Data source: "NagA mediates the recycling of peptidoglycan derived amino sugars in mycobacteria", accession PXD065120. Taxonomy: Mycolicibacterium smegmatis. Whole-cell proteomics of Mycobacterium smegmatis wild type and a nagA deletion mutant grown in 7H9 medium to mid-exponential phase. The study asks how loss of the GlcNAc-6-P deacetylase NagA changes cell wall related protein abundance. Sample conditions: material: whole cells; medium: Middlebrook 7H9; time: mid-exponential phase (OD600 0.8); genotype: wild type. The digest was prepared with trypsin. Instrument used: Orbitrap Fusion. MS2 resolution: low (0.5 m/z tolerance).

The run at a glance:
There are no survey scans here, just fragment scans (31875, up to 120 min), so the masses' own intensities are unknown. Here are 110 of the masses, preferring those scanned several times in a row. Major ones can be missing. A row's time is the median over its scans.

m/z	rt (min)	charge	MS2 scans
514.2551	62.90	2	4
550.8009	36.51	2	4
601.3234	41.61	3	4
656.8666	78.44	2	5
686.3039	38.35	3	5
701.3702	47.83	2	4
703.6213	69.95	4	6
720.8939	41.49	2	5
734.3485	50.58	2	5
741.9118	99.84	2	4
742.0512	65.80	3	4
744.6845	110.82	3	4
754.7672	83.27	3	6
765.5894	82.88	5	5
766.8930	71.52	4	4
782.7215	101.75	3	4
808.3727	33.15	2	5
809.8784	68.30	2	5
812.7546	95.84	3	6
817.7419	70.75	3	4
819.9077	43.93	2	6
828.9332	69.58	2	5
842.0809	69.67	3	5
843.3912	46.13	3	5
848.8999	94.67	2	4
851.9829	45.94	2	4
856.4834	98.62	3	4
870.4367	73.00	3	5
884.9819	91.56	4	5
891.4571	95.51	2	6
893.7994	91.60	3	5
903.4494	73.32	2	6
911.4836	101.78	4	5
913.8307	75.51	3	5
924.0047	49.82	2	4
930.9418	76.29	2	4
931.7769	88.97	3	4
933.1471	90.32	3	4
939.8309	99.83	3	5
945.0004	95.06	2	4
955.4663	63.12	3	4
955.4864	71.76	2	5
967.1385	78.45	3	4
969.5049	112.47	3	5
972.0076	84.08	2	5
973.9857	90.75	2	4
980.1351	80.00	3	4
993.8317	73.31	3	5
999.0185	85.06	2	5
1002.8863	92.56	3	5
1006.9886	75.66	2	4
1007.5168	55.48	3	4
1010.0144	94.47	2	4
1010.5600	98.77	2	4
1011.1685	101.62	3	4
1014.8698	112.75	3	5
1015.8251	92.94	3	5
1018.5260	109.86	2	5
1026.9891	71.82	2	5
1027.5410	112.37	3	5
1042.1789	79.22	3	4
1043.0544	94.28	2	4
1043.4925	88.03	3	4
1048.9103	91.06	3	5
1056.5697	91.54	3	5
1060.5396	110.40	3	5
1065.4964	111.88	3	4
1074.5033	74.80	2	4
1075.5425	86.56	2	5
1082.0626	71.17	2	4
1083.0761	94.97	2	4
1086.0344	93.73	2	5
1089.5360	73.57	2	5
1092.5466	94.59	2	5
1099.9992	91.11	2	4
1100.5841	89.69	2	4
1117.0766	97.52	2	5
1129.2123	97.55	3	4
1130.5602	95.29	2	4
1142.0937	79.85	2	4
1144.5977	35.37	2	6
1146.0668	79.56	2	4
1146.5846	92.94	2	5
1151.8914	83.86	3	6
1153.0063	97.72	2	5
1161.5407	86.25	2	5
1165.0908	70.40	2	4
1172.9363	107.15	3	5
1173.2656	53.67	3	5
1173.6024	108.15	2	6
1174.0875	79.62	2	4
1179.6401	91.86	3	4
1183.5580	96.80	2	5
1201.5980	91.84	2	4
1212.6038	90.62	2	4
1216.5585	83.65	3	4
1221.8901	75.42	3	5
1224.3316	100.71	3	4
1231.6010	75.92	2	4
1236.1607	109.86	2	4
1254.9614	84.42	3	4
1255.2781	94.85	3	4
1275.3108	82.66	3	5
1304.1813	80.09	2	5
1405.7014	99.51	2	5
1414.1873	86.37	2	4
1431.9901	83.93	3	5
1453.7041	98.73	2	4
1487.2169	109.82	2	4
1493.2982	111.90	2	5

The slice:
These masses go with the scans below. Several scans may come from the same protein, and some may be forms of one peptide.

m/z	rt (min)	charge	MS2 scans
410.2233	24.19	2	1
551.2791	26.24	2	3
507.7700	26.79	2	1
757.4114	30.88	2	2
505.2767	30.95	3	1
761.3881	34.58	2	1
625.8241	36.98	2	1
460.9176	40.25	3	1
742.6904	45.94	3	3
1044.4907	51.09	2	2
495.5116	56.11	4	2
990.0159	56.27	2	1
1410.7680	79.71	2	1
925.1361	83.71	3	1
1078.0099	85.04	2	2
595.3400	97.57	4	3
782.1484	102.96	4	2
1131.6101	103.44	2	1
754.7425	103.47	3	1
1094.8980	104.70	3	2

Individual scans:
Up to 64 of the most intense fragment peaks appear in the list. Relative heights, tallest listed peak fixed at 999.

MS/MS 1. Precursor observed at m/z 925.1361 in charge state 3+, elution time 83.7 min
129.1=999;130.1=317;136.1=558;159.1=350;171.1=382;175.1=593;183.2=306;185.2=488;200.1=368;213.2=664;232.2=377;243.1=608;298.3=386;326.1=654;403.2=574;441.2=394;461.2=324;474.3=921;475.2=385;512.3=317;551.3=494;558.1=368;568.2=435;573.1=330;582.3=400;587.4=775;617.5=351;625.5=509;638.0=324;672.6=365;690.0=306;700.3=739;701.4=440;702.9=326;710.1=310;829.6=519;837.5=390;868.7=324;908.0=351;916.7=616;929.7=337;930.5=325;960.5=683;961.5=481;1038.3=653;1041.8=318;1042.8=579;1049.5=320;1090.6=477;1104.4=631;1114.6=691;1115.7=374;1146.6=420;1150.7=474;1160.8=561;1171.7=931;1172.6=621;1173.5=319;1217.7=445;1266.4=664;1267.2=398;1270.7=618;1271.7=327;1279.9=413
Peaks accounted for: y1 = 175.1, y2 = 232.2, y4 = 403.2, y5 = 474.3, y6 = 587.4, y7 = 700.3, y8 = 829.6, y9 = 930.5, y11 = 1114.6, y12 = 1171.7, y13 = 1270.7, y18²⁺ = 916.7, y21²⁺ = 1038.3, y24²⁺ = 1217.7, y25²⁺ = 1266.4, b2 = 129.1, b3 = 243.1, b14²⁺ = 702.9, b23²⁺ = 1150.7, y5 13C = 475.2, y7 13C = 701.4, y11 13C = 1115.7, y12 13C = 1172.6
Matches:
1) AGNPDIMSGVHPDLVVGPSTEIIAGNGR, almost certain, 99%
From: Urease subunit alpha (ureC, A0QYE0)

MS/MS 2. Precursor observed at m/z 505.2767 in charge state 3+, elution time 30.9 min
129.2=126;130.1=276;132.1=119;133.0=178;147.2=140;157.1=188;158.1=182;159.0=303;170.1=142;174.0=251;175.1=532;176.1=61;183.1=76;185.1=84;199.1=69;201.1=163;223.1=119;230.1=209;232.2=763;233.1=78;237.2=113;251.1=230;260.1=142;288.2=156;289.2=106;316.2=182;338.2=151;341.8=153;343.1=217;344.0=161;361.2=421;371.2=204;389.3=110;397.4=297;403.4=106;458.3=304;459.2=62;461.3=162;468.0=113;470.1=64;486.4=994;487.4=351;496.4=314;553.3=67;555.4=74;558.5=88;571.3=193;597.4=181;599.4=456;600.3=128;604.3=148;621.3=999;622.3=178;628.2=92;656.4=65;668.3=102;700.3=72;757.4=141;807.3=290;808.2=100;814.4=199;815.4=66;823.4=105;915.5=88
Peaks accounted for: y1 = 147.2, y2 = 260.1, y3 = 397.4, y3²⁺ = 199.1, y4 = 496.4, y5 = 597.4, y7 = 814.4, y8 = 915.5, y8²⁺ = 458.3, b4 = 486.4, b5 = 599.4, y1-NH3 = 130.1, b6-H2O²⁺ = 341.8, a1 or y1-H2O = 129.2, y6 or b7 = 757.4, b4 13C = 487.4, b5 13C = 600.3, y7 13C = 815.4
Matches:
1) RISELTGC(cam)TVHLK, almost certain, 99%
From: Threonine synthase (thrC, A0R220)

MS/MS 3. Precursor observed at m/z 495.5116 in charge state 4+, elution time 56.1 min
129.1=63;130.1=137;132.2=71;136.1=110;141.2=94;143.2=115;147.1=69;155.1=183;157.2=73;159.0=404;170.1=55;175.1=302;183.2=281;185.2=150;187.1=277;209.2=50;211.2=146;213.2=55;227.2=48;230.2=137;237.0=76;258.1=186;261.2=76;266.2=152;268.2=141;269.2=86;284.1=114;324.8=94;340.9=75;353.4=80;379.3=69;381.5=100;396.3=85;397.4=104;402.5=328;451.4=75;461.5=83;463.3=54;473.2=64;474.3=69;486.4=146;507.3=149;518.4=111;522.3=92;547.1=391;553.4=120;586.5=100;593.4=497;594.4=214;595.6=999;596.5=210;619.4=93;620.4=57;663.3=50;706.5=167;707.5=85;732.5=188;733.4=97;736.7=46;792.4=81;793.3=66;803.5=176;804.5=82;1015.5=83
Peaks accounted for: y1 = 175.1, y5²⁺ = 340.9, y8²⁺ = 518.4, y9²⁺ = 547.1, y10²⁺ = 595.6, y10³⁺ = 397.4, b2 = 143.2, b4 = 379.3, b5 = 507.3, y1-H2O = 157.2, y5-NH3 = 663.3, imm. Y = 136.1, imm. W = 159.0
Matches:
1) AAVHQPWPGLIEAYRDR, almost certain, 99%
From: Threonine synthase (thrC, A0R220)

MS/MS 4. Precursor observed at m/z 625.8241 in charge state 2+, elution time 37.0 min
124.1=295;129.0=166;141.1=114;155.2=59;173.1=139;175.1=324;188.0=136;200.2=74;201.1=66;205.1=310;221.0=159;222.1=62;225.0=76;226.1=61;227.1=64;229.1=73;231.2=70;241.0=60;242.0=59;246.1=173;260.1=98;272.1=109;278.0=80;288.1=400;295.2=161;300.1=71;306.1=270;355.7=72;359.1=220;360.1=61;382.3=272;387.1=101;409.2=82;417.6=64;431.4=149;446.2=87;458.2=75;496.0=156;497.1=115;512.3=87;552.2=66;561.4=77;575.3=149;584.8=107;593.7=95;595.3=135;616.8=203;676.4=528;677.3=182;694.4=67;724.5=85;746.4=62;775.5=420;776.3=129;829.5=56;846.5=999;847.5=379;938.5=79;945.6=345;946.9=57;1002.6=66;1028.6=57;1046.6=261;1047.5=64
Peaks accounted for: y1 = 175.1, y2 = 246.1, y3 = 359.1, y4 = 446.2, y6 = 676.4, y7 = 775.5, y8 = 846.5, y9 = 945.6, y10 = 1046.6, b2 = 205.1, b3 = 306.1, y2-NH3 = 229.1, y8-NH3 = 829.5, y10-H2O = 1028.6, b2-NH3 = 188.0, b3-H2O = 288.1, b4-H2O = 387.1, b5-H2O = 458.2, y5 or b6 = 575.3, p-H2O²⁺ = 616.8, y3 13C = 360.1, y6 13C = 677.3, y7 13C = 776.3, y8 13C = 847.5, y10 13C = 1047.5
Matches:
1) GM(ox)TVAVTESLAR, almost certain, 99%
From: Threonine synthase (thrC, A0R220)

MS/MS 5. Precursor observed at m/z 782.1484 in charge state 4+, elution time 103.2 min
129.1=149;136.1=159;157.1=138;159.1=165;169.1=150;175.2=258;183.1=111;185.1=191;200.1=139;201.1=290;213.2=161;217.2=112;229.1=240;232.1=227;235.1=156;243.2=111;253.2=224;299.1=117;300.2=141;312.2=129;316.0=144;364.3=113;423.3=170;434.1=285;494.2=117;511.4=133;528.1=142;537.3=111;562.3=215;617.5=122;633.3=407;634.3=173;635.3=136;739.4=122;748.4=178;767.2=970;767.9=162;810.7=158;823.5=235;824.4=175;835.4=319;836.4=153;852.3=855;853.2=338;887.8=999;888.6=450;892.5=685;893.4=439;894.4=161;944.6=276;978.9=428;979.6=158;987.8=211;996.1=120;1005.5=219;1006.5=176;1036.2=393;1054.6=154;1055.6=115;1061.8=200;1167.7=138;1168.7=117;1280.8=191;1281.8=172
Peaks accounted for: y1 = 175.2, y2 = 232.1, y4 = 434.1, y5 = 562.3, y6 = 633.3, y7 = 748.4, y8 = 835.4, y9 = 892.5, y10 = 1005.5, y20²⁺ = 1036.2, b7 = 739.4, b10 = 1054.6, b11 = 1167.7, b12 = 1280.8, b14²⁺ = 767.2, b15²⁺ = 823.5, b16²⁺ = 852.3, b17²⁺ = 887.8, b19²⁺ = 987.8, y1-H2O = 157.1, b2-NH3 = 253.2, b5-H2O = 537.3, y6 13C = 634.3, y8 13C = 836.4, y9 13C = 893.4, y10 13C = 1006.5, b10 13C = 1055.6, b11 13C = 1168.7, b12 13C = 1281.8
Matches:
1) IRPSTIAAEDLLHDIGAISM(ox)IGSDAQAMGR, almost certain, 99%
From: Urease subunit alpha (ureC, A0QYE0)

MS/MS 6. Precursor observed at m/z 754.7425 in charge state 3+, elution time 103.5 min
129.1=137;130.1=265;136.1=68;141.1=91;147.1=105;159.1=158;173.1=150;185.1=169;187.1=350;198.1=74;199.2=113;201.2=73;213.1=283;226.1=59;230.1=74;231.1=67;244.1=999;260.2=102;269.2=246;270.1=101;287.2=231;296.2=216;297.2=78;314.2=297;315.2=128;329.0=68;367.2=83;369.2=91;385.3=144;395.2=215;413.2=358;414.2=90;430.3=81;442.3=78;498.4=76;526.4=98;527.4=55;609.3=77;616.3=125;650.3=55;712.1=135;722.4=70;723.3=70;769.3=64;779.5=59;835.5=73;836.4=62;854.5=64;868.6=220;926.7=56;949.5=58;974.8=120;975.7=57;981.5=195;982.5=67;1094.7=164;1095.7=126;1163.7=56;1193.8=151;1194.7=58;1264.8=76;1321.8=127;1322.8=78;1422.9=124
Peaks accounted for: y1 = 147.1, y2 = 260.2, y4 = 430.3, y5 = 616.3, y8 = 981.5, y9 = 1094.7, y10 = 1193.8, y11 = 1264.8, y12 = 1321.8, y13 = 1422.9, y13²⁺ = 712.1, y18²⁺ = 974.8, y18³⁺ = 650.3, b2 = 187.1, b3 = 244.1, y1-H2O = 129.1, y1-NH3 = 130.1, y4-NH3 = 413.2, b3-H2O = 226.1, b5-NH3 = 395.2, b12-H2O²⁺ = 526.4, a4 = 287.2, y7 or y16²⁺ = 868.6, imm. W = 159.1, y4-NH3 13C = 414.2, y8 13C = 982.5, y9 13C = 1095.7, y10 13C = 1194.7, y12 13C = 1322.8
Matches:
1) ADGAPDTVITGAVILDHWGIIK, almost certain, 99%
From: Urease subunit alpha (ureC, A0QYE0)

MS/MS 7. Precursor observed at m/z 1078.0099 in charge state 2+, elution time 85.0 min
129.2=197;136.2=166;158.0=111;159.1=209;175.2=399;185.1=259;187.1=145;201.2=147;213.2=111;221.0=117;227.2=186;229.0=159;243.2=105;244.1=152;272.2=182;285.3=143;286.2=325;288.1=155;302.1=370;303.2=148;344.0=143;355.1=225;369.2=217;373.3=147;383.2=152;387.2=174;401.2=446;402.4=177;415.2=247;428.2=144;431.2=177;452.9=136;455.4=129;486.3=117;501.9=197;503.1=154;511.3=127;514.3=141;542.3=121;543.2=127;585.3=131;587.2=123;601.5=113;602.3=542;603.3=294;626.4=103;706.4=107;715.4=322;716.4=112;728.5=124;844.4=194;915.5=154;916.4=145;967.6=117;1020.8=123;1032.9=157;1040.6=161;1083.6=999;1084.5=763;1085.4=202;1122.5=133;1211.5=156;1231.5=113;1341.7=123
Peaks accounted for: y1 = 175.2, y2 = 303.2, y5 = 602.3, y6 = 715.4, y7 = 844.4, y8 = 915.5, y10 = 1083.6, y11 = 1211.5, y13²⁺ = 728.5, b2 = 229.0, b3 = 286.2, b4 = 415.2, b5 = 514.3, y5-NH3 = 585.3, a2 = 201.2, a4 = 387.2, a5 = 486.3, imm. W = 159.1, y6 13C = 716.4, y10 13C = 1084.5
Matches:
1) IDGEVWDEQPAAELPMAQR, almost certain, 99%
From: Urease subunit alpha (ureC, A0QYE0)

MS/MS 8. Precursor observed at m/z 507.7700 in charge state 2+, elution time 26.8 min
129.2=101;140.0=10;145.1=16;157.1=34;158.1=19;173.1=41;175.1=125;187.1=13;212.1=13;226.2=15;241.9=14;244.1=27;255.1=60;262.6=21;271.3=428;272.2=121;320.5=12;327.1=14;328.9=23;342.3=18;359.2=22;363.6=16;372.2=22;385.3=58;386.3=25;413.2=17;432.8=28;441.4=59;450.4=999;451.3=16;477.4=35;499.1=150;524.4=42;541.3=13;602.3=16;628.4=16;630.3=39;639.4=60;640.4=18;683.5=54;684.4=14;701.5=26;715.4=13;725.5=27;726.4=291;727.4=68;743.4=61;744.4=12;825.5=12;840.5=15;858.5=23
Peaks accounted for: y1 = 175.1, y3 = 385.3, y4²⁺ = 271.3, y5²⁺ = 328.9, y8²⁺ = 450.4, b2 = 173.1, b4 = 359.2, b6 = 630.3, b8 = 840.5, y1-H2O = 157.1, y4-NH3 = 524.4, y5-NH3 = 639.4, a3 = 244.1, b3 or y2 = 272.2, y6-NH3 or b7-NH3 = 726.4, p-H2O²⁺ = 499.1, y5-NH3 13C = 640.4
Matches:
1) DGVSDRLPR, almost certain, 99%
From: Threonine synthase (thrC, A0R220)

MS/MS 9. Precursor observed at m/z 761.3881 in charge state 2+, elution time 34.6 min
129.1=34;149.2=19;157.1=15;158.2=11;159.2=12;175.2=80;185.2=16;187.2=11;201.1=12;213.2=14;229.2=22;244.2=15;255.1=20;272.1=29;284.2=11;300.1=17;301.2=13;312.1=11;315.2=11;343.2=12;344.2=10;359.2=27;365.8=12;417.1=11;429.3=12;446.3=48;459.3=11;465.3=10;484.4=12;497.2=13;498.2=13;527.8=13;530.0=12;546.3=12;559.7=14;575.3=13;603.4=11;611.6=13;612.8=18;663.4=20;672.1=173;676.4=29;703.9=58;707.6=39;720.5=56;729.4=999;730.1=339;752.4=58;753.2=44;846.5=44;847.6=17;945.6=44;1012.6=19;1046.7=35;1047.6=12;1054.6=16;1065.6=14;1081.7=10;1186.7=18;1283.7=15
Relative to scan 4, this peptide measures about 271.13 Da heavier. The peaks in common include scan 4's y1, y3, y4, y9 and y10.
Peaks accounted for: y1 = 175.2, y3 = 359.2, y4 = 446.3, y9 = 945.6, y10 = 1046.7, y13²⁺ = 703.9, b2 = 272.1, y2-NH3 = 229.2, b7-H2O = 729.4, p-H2O²⁺ = 752.4, y10 13C = 1047.6
Matches:
1) DRGM(ox)TVAVTESLAR, almost certain, 99%
From: Threonine synthase (thrC, A0R220)

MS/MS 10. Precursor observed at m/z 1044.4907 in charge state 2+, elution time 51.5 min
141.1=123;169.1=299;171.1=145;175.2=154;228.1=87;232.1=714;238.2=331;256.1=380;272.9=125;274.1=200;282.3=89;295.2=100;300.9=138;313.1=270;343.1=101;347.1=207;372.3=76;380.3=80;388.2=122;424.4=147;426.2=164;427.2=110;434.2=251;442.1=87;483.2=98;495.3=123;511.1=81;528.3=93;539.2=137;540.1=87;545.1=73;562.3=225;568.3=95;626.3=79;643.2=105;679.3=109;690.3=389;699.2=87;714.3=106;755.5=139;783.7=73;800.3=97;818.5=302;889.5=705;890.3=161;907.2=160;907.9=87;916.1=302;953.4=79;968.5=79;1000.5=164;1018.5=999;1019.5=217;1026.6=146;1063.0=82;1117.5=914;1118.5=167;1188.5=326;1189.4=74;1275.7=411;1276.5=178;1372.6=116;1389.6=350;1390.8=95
Peaks accounted for: y1 = 175.2, y2 = 232.1, y3 = 347.1, y4 = 434.2, y5 = 562.3, y6 = 690.3, y7 = 818.5, y8 = 889.5, y9 = 1018.5, y10 = 1117.5, y11 = 1188.5, y12 = 1275.7, y13 = 1389.6, y17²⁺ = 916.1, b2 = 171.1, b5 = 426.2, y5-NH3 = 545.1, y7-H2O = 800.3, y9-H2O = 1000.5, y13-NH3 = 1372.6, b6-H2O = 495.3, b10-H2O = 953.4, y8 13C = 890.3, y9 13C = 1019.5, y10 13C = 1118.5, y11 13C = 1189.4, y12 13C = 1276.5, y13 13C = 1390.8
Matches:
1) IGSPASWNSAVEAQQQSDGR, almost certain, 99%
From: Threonine synthase (thrC, A0R220)

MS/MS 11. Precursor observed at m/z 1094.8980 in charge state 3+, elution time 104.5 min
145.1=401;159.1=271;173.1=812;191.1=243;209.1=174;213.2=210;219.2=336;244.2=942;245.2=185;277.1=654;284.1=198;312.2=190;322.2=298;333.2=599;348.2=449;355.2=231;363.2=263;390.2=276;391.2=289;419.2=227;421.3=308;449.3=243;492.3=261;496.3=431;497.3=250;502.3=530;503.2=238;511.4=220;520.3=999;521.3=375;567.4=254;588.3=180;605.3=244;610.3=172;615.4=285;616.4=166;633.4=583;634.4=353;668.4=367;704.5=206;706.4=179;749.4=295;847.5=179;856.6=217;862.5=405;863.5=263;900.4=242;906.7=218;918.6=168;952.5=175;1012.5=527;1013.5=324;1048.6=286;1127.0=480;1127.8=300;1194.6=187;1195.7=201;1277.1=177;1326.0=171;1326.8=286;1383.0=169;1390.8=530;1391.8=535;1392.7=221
Peaks accounted for: y2 = 333.2, y3 = 496.3, y4 = 567.4, y4²⁺ = 284.1, y5 = 668.4, y8 = 952.5, y11 = 1194.6, y13 = 1390.8, y16²⁺ = 856.6, y22²⁺ = 1127.0, y26²⁺ = 1326.0, b2 = 173.1, b3 = 244.2, b4 = 391.2, b5 = 520.3, b6 = 633.4, b9 = 918.6, b5-H2O = 502.3, b6-H2O = 615.4, a2 = 145.1, a5 = 492.3, a6 = 605.3, a7 = 704.5, b8 or y16-H2O²⁺ = 847.5, imm. W = 159.1, b5-H2O 13C = 503.2, b5 13C = 521.3, y13 13C = 1391.8
Matches:
1) TAAFEIVDALGTAPDVHALPVGNAGNITAYWK, almost certain, 99%
From: Threonine synthase (thrC, A0R220)

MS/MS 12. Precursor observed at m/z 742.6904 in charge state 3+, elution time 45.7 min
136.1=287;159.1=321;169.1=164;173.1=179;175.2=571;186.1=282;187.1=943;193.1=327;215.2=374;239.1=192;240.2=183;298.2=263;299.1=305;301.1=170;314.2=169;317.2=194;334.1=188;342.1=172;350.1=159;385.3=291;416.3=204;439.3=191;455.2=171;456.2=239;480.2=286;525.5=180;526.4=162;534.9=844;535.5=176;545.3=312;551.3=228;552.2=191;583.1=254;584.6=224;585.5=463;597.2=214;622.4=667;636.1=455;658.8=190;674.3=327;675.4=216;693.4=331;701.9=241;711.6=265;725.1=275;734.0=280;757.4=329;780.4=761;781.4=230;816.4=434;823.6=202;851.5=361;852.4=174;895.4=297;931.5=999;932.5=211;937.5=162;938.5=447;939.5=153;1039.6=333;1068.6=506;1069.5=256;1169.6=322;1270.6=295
Peaks accounted for: y1 = 175.2, y3 = 317.2, y3²⁺ = 159.1, y4 = 480.2, y5 = 551.3, y6 = 622.4, y7 = 693.4, y8 = 780.4, y9 = 851.5, y10 = 938.5, y11 = 1039.6, b2 = 186.1, b3 = 314.2, b4 = 385.3, b7 = 757.4, b2-NH3 = 169.1, b12-H2O = 1169.6, b12-H2O²⁺ = 585.5, b13-H2O²⁺ = 636.1, imm. Y = 136.1, y8 13C = 781.4, y9 13C = 852.4, y10 13C = 939.5
Matches:
1) GQQAVLC(cam)ASTGNTSASAAAYAAR, almost certain, 99%
From: Threonine synthase (thrC, A0R220)

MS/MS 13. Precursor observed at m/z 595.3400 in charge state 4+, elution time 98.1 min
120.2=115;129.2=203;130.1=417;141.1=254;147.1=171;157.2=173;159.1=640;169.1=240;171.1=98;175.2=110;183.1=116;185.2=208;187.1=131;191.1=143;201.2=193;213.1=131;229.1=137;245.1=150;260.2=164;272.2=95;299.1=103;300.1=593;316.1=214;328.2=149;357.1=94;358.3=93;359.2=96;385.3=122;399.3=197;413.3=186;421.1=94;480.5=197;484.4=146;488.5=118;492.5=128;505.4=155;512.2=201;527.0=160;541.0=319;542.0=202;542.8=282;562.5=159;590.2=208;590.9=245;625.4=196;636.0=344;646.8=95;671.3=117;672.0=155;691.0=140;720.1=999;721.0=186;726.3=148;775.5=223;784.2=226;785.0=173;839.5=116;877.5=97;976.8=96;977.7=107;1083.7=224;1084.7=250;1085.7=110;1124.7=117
Peaks accounted for: y1 = 147.1, y2 = 260.2, y3 = 359.2, y9 = 976.8, y10²⁺ = 562.5, y11²⁺ = 636.0, y12²⁺ = 671.3, y13²⁺ = 720.1, y15²⁺ = 877.5, b2 = 185.2, b3 = 300.1, b4 = 413.3, b5 = 512.2, b6 = 625.4, y1-NH3 = 130.1, a2 = 157.2, a3 = 272.2, a4 = 385.3, a5 = 484.4, p-H2O⁴⁺ = 590.9, imm. F = 120.2, imm. W = 159.1
Matches:
1) LADLVLWEPAFFGVRPHAVIK, almost certain, 99%
From: Urease subunit alpha (ureC, A0QYE0)

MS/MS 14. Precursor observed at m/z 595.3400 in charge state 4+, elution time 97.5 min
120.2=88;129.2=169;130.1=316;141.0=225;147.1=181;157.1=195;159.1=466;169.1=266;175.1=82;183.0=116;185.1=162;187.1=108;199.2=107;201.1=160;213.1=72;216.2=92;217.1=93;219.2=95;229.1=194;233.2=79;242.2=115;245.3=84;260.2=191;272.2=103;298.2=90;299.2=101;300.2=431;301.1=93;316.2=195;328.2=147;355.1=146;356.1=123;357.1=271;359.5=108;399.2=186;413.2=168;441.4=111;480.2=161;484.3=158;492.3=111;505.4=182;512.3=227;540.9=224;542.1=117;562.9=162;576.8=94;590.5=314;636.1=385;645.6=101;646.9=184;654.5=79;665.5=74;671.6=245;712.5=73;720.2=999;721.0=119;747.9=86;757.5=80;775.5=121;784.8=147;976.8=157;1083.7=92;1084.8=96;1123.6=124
Same precursor as scan 13. Shared peaks include scan 13's b3, b4, b5, y1, y2, y11²⁺, y12²⁺ and y13²⁺.
Peaks accounted for: y1 = 147.1, y2 = 260.2, y10 = 1123.6, y11²⁺ = 636.1, y12²⁺ = 671.6, y13²⁺ = 720.2, y14²⁺ = 784.8, b2 = 185.1, b3 = 300.2, b4 = 413.2, b5 = 512.3, y1-NH3 = 130.1, y2-H2O = 242.2, a2 = 157.1, a3 = 272.2, a5 = 484.3, p-H2O⁴⁺ = 590.5, imm. F = 120.2, imm. W = 159.1
Matches:
1) LADLVLWEPAFFGVRPHAVIK, almost certain, 99%
From: Urease subunit alpha (ureC, A0QYE0)

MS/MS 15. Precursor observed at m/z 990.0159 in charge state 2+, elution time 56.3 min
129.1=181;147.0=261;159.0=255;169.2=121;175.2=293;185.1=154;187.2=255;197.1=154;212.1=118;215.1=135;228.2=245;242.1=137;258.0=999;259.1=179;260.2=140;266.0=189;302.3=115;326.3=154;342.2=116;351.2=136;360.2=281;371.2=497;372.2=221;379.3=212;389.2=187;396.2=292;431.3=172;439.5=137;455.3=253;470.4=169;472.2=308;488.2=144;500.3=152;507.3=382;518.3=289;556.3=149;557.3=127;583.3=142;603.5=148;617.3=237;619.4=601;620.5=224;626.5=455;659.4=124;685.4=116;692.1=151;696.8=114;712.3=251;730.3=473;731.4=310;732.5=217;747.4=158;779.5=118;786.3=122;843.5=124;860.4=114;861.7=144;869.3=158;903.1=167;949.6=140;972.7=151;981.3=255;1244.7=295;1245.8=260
The same neutral mass as scan 3, in a different charge state and at about the same time. The peaks in common include scan 3's b4, b5, y1 and y8²⁺.
Peaks accounted for: y1 = 175.2, y8²⁺ = 518.3, b3 = 242.1, b4 = 379.3, b5 = 507.3, a4 = 351.2, p-H2O²⁺ = 981.3, imm. W = 159.0
Matches:
1) AAVHQPWPGLIEAYRDR, highly likely, 90%
From: Threonine synthase (thrC, A0R220)

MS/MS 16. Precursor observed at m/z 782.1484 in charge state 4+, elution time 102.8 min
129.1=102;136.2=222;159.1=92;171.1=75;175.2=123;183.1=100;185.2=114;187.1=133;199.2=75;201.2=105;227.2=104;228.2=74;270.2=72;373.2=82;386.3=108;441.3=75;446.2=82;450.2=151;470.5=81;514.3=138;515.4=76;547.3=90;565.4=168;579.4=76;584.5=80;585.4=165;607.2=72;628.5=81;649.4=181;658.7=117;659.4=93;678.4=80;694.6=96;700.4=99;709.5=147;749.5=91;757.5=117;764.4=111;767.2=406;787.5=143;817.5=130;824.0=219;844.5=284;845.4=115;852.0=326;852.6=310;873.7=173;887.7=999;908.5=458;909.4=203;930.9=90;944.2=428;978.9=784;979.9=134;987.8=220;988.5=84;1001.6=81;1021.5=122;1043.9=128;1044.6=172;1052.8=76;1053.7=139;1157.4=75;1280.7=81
Same precursor as scan 5 and at about the same time. A modification may sit on another residue here, which would move the fragments between the two sites. Recurring here: that scan's b12, b14²⁺, b16²⁺, b17²⁺, b19²⁺ and y1.
Peaks accounted for: y1 = 175.2, y4 = 450.2, y6 = 649.4, y7 = 764.4, y9 = 908.5, y10 = 1021.5, b2 = 270.2, b9²⁺ = 470.5, b11²⁺ = 584.5, b12 = 1280.7, b13²⁺ = 709.5, b14²⁺ = 767.2, b16²⁺ = 852.0, b17²⁺ = 887.7, b18²⁺ = 944.2, b19²⁺ = 987.8, y9 13C = 909.4
Matches:
1) IRPSTIAAEDLLHDIGAISMIGSDAQAM(ox)GR, almost certain, 99%
From: Urease subunit alpha (ureC, A0QYE0)

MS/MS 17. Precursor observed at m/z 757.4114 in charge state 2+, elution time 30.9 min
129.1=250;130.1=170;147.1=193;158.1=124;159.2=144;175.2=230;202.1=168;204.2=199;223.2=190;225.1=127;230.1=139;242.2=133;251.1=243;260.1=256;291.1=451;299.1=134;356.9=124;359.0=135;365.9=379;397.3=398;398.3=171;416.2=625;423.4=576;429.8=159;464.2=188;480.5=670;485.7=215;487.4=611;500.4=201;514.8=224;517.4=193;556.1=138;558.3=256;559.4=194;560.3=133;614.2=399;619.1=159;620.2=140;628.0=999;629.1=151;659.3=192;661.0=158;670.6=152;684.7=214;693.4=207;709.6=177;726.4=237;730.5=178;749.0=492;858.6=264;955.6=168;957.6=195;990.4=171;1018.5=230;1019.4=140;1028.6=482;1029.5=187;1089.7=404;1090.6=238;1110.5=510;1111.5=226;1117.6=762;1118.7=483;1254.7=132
The same neutral mass as scan 2, in a different charge state and at about the same time. Shared peaks include that scan's y1, y2 and y3.
Peaks accounted for: y1 = 147.1, y2 = 260.1, y3 = 397.3, y9 = 1028.6, y9²⁺ = 514.8, b9 = 1018.5, b10 = 1117.6, b11 = 1254.7, b11²⁺ = 628.0, a1 or y1-H2O = 129.1, y2-H2O or a2 = 242.2, b9 13C = 1019.4, y9 13C = 1029.5, b10 13C = 1118.7
Matches:
1) RISELTGC(cam)TVHLK, almost certain, 99%
From: Threonine synthase (thrC, A0R220)

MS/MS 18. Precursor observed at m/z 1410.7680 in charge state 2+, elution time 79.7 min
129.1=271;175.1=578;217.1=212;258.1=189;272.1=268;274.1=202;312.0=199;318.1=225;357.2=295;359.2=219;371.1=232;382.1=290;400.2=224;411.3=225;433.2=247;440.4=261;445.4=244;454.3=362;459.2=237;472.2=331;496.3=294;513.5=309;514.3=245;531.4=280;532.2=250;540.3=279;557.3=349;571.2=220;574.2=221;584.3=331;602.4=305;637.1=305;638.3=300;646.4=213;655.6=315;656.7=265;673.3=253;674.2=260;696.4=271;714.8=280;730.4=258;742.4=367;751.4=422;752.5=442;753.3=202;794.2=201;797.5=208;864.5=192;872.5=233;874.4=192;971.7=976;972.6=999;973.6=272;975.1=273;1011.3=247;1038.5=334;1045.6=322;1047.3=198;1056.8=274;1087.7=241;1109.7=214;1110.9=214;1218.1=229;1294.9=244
Peaks accounted for: y1 = 175.1, y3 = 359.2, y9 = 971.7, y19²⁺ = 975.1, b6 = 602.4, b7 = 673.3, b8 = 730.4, b10 = 872.5, b6-H2O = 584.3, a2 = 217.1, y5 or b5 = 531.4
Matches:
1) MLGTQAAGAAPLVTGAPVKDPETIATAIR, highly likely, 90%
From: Threonine synthase (thrC, A0R220)

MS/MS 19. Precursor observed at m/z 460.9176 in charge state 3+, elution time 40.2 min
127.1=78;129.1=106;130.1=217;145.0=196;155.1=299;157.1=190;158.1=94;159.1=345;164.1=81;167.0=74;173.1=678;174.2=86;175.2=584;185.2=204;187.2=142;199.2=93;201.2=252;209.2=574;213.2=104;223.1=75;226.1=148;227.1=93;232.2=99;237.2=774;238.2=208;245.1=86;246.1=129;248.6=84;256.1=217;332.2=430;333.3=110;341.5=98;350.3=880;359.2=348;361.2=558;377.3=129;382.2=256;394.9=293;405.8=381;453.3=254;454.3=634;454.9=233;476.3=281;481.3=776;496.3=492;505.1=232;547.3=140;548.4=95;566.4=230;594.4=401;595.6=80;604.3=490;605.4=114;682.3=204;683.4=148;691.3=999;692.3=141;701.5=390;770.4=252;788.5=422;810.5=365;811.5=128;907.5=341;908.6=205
Peaks accounted for: y1 = 175.2, y2 = 246.1, y3 = 359.2, y4 = 496.3, y5 = 682.3, y6²⁺ = 377.3, y7 = 810.5, y7²⁺ = 405.8, y8 = 907.5, y8²⁺ = 454.3, y9²⁺ = 505.1, b2 = 173.1, b8²⁺ = 350.3, b12²⁺ = 604.3, y1-H2O = 157.1, b2-H2O = 155.1, b3-H2O = 256.1, a2 = 145.0, imm. W = 159.1, y7 13C = 811.5, y8 13C = 908.6
Matches:
1) ATTVTPGAWHLAR, almost certain, 99%
From: Urease subunit alpha (ureC, A0QYE0)

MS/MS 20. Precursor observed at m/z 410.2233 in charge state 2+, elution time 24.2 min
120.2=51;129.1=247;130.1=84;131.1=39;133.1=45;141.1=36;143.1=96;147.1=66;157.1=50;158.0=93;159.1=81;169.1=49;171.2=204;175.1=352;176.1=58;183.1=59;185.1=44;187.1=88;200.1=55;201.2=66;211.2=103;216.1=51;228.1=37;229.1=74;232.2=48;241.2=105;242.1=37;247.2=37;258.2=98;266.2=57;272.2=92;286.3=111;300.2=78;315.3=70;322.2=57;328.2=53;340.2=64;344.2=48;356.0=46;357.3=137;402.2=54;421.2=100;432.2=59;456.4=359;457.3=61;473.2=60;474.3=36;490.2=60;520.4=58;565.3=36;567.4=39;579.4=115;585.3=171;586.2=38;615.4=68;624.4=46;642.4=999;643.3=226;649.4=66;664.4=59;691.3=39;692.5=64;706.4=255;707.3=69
Peaks accounted for: y1 = 175.1, y2 = 322.2, y3 = 421.2, y5 = 649.4, y6 = 706.4, b2 = 171.2, b3 = 300.2, y1-H2O = 157.1, y1-NH3 = 158.0, a2 = 143.1, a3 = 272.2, y6 13C = 707.3
Matches:
1) IGEVVM(ox)R, almost certain, 99%
From: Urease subunit alpha (ureC, A0QYE0)

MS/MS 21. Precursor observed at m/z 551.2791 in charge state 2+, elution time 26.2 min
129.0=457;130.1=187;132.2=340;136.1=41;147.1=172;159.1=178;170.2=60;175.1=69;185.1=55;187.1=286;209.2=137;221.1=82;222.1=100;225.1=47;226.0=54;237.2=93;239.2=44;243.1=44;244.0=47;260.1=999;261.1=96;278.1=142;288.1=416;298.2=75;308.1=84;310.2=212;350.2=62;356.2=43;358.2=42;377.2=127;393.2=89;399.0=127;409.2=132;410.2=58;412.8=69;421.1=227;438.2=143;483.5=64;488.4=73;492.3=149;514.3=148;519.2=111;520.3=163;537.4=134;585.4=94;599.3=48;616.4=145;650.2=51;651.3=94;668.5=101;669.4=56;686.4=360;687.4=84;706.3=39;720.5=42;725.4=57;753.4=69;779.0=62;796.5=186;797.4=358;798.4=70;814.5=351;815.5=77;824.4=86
Peaks accounted for: y1 = 147.1, y2 = 278.1, y3 = 377.2, y4 = 514.3, y5 = 585.4, y6 = 686.4, y7 = 814.5, b2 = 288.1, b6 = 725.4, b7 = 824.4, y1-H2O = 129.0, y7-NH3 = 797.4, a2 = 260.1, y7-H2O or a7 = 796.5, imm. W = 159.1, y6 13C = 687.4, y7-NH3 13C = 798.4, y7 13C = 815.5
Matches:
1) TWQTAHVMK, almost certain, 99%
From: Urease subunit alpha (ureC, A0QYE0)

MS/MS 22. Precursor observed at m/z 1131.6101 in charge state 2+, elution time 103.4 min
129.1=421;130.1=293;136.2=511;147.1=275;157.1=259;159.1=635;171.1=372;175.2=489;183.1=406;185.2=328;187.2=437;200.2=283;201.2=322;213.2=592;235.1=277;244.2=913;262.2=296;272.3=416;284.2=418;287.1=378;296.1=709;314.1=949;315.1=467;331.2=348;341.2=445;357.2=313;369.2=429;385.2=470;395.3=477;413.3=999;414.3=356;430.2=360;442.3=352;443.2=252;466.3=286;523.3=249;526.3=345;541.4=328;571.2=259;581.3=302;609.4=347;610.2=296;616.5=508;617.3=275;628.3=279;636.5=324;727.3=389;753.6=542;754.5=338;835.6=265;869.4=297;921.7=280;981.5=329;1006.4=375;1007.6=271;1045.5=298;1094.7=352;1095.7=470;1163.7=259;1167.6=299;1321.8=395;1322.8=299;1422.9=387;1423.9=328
The same neutral mass as scan 6, in a different charge state and at about the same time. Recurring here: that scan's b3, y1, y4, y5, y8, y9, y12 and y13.
Peaks accounted for: y1 = 147.1, y4 = 430.2, y5 = 616.5, y6 = 753.6, y8 = 981.5, y9 = 1094.7, y12 = 1321.8, y13 = 1422.9, b2 = 187.2, b3 = 244.2, b7 = 628.3, b8 = 727.3, y1-H2O = 129.1, y5 13C = 617.3, y6 13C = 754.5, y12 13C = 1322.8, y13 13C = 1423.9
Matches:
1) ADGAPDTVITGAVILDHWGIIK, almost certain, 99%
From: Urease subunit alpha (ureC, A0QYE0)

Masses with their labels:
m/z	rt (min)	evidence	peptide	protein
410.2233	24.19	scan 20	IGEVVM(ox)R	ureC
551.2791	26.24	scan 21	TWQTAHVMK	ureC
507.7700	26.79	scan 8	DGVSDRLPR	thrC
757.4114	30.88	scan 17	RISELTGC(cam)TVHLK	thrC
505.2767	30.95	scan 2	RISELTGC(cam)TVHLK	thrC
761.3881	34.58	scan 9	DRGM(ox)TVAVTESLAR	thrC
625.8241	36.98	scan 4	GM(ox)TVAVTESLAR	thrC
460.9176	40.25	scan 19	ATTVTPGAWHLAR	ureC
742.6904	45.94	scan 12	GQQAVLC(cam)ASTGNTSASAAAYAAR	thrC
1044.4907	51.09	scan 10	IGSPASWNSAVEAQQQSDGR	thrC
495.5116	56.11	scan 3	AAVHQPWPGLIEAYRDR	thrC
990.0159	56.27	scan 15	AAVHQPWPGLIEAYRDR	thrC
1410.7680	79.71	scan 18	MLGTQAAGAAPLVTGAPVKDPETIATAIR	thrC
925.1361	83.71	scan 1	AGNPDIMSGVHPDLVVGPSTEIIAGNGR	ureC
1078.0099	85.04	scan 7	IDGEVWDEQPAAELPMAQR	ureC
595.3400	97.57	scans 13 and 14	LADLVLWEPAFFGVRPHAVIK	ureC
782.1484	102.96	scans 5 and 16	IRPSTIAAEDLLHDIGAISM(ox)IGSDAQAMGR	ureC
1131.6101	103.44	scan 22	ADGAPDTVITGAVILDHWGIIK	ureC
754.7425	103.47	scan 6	ADGAPDTVITGAVILDHWGIIK	ureC
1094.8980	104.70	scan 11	TAAFEIVDALGTAPDVHALPVGNAGNITAYWK	thrC

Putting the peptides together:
- Scans 1, 5, 6, 7, 13, 14, 16, 19, 20, 21 and 22: 8 peptides of Urease subunit alpha (ureC, A0QYE0). These scans cover residues 67-88, 104-131, 174-186, 344-389, 439-459 and 555-573 of its 577 residues.
- Scans 2, 3, 4, 8, 9, 10, 11, 12, 15, 17 and 18: 9 peptides of Threonine synthase (thrC, A0R220). These scans cover residues 6-22, 46-58, 70-106, 175-206 and 214-271 of its 360 residues.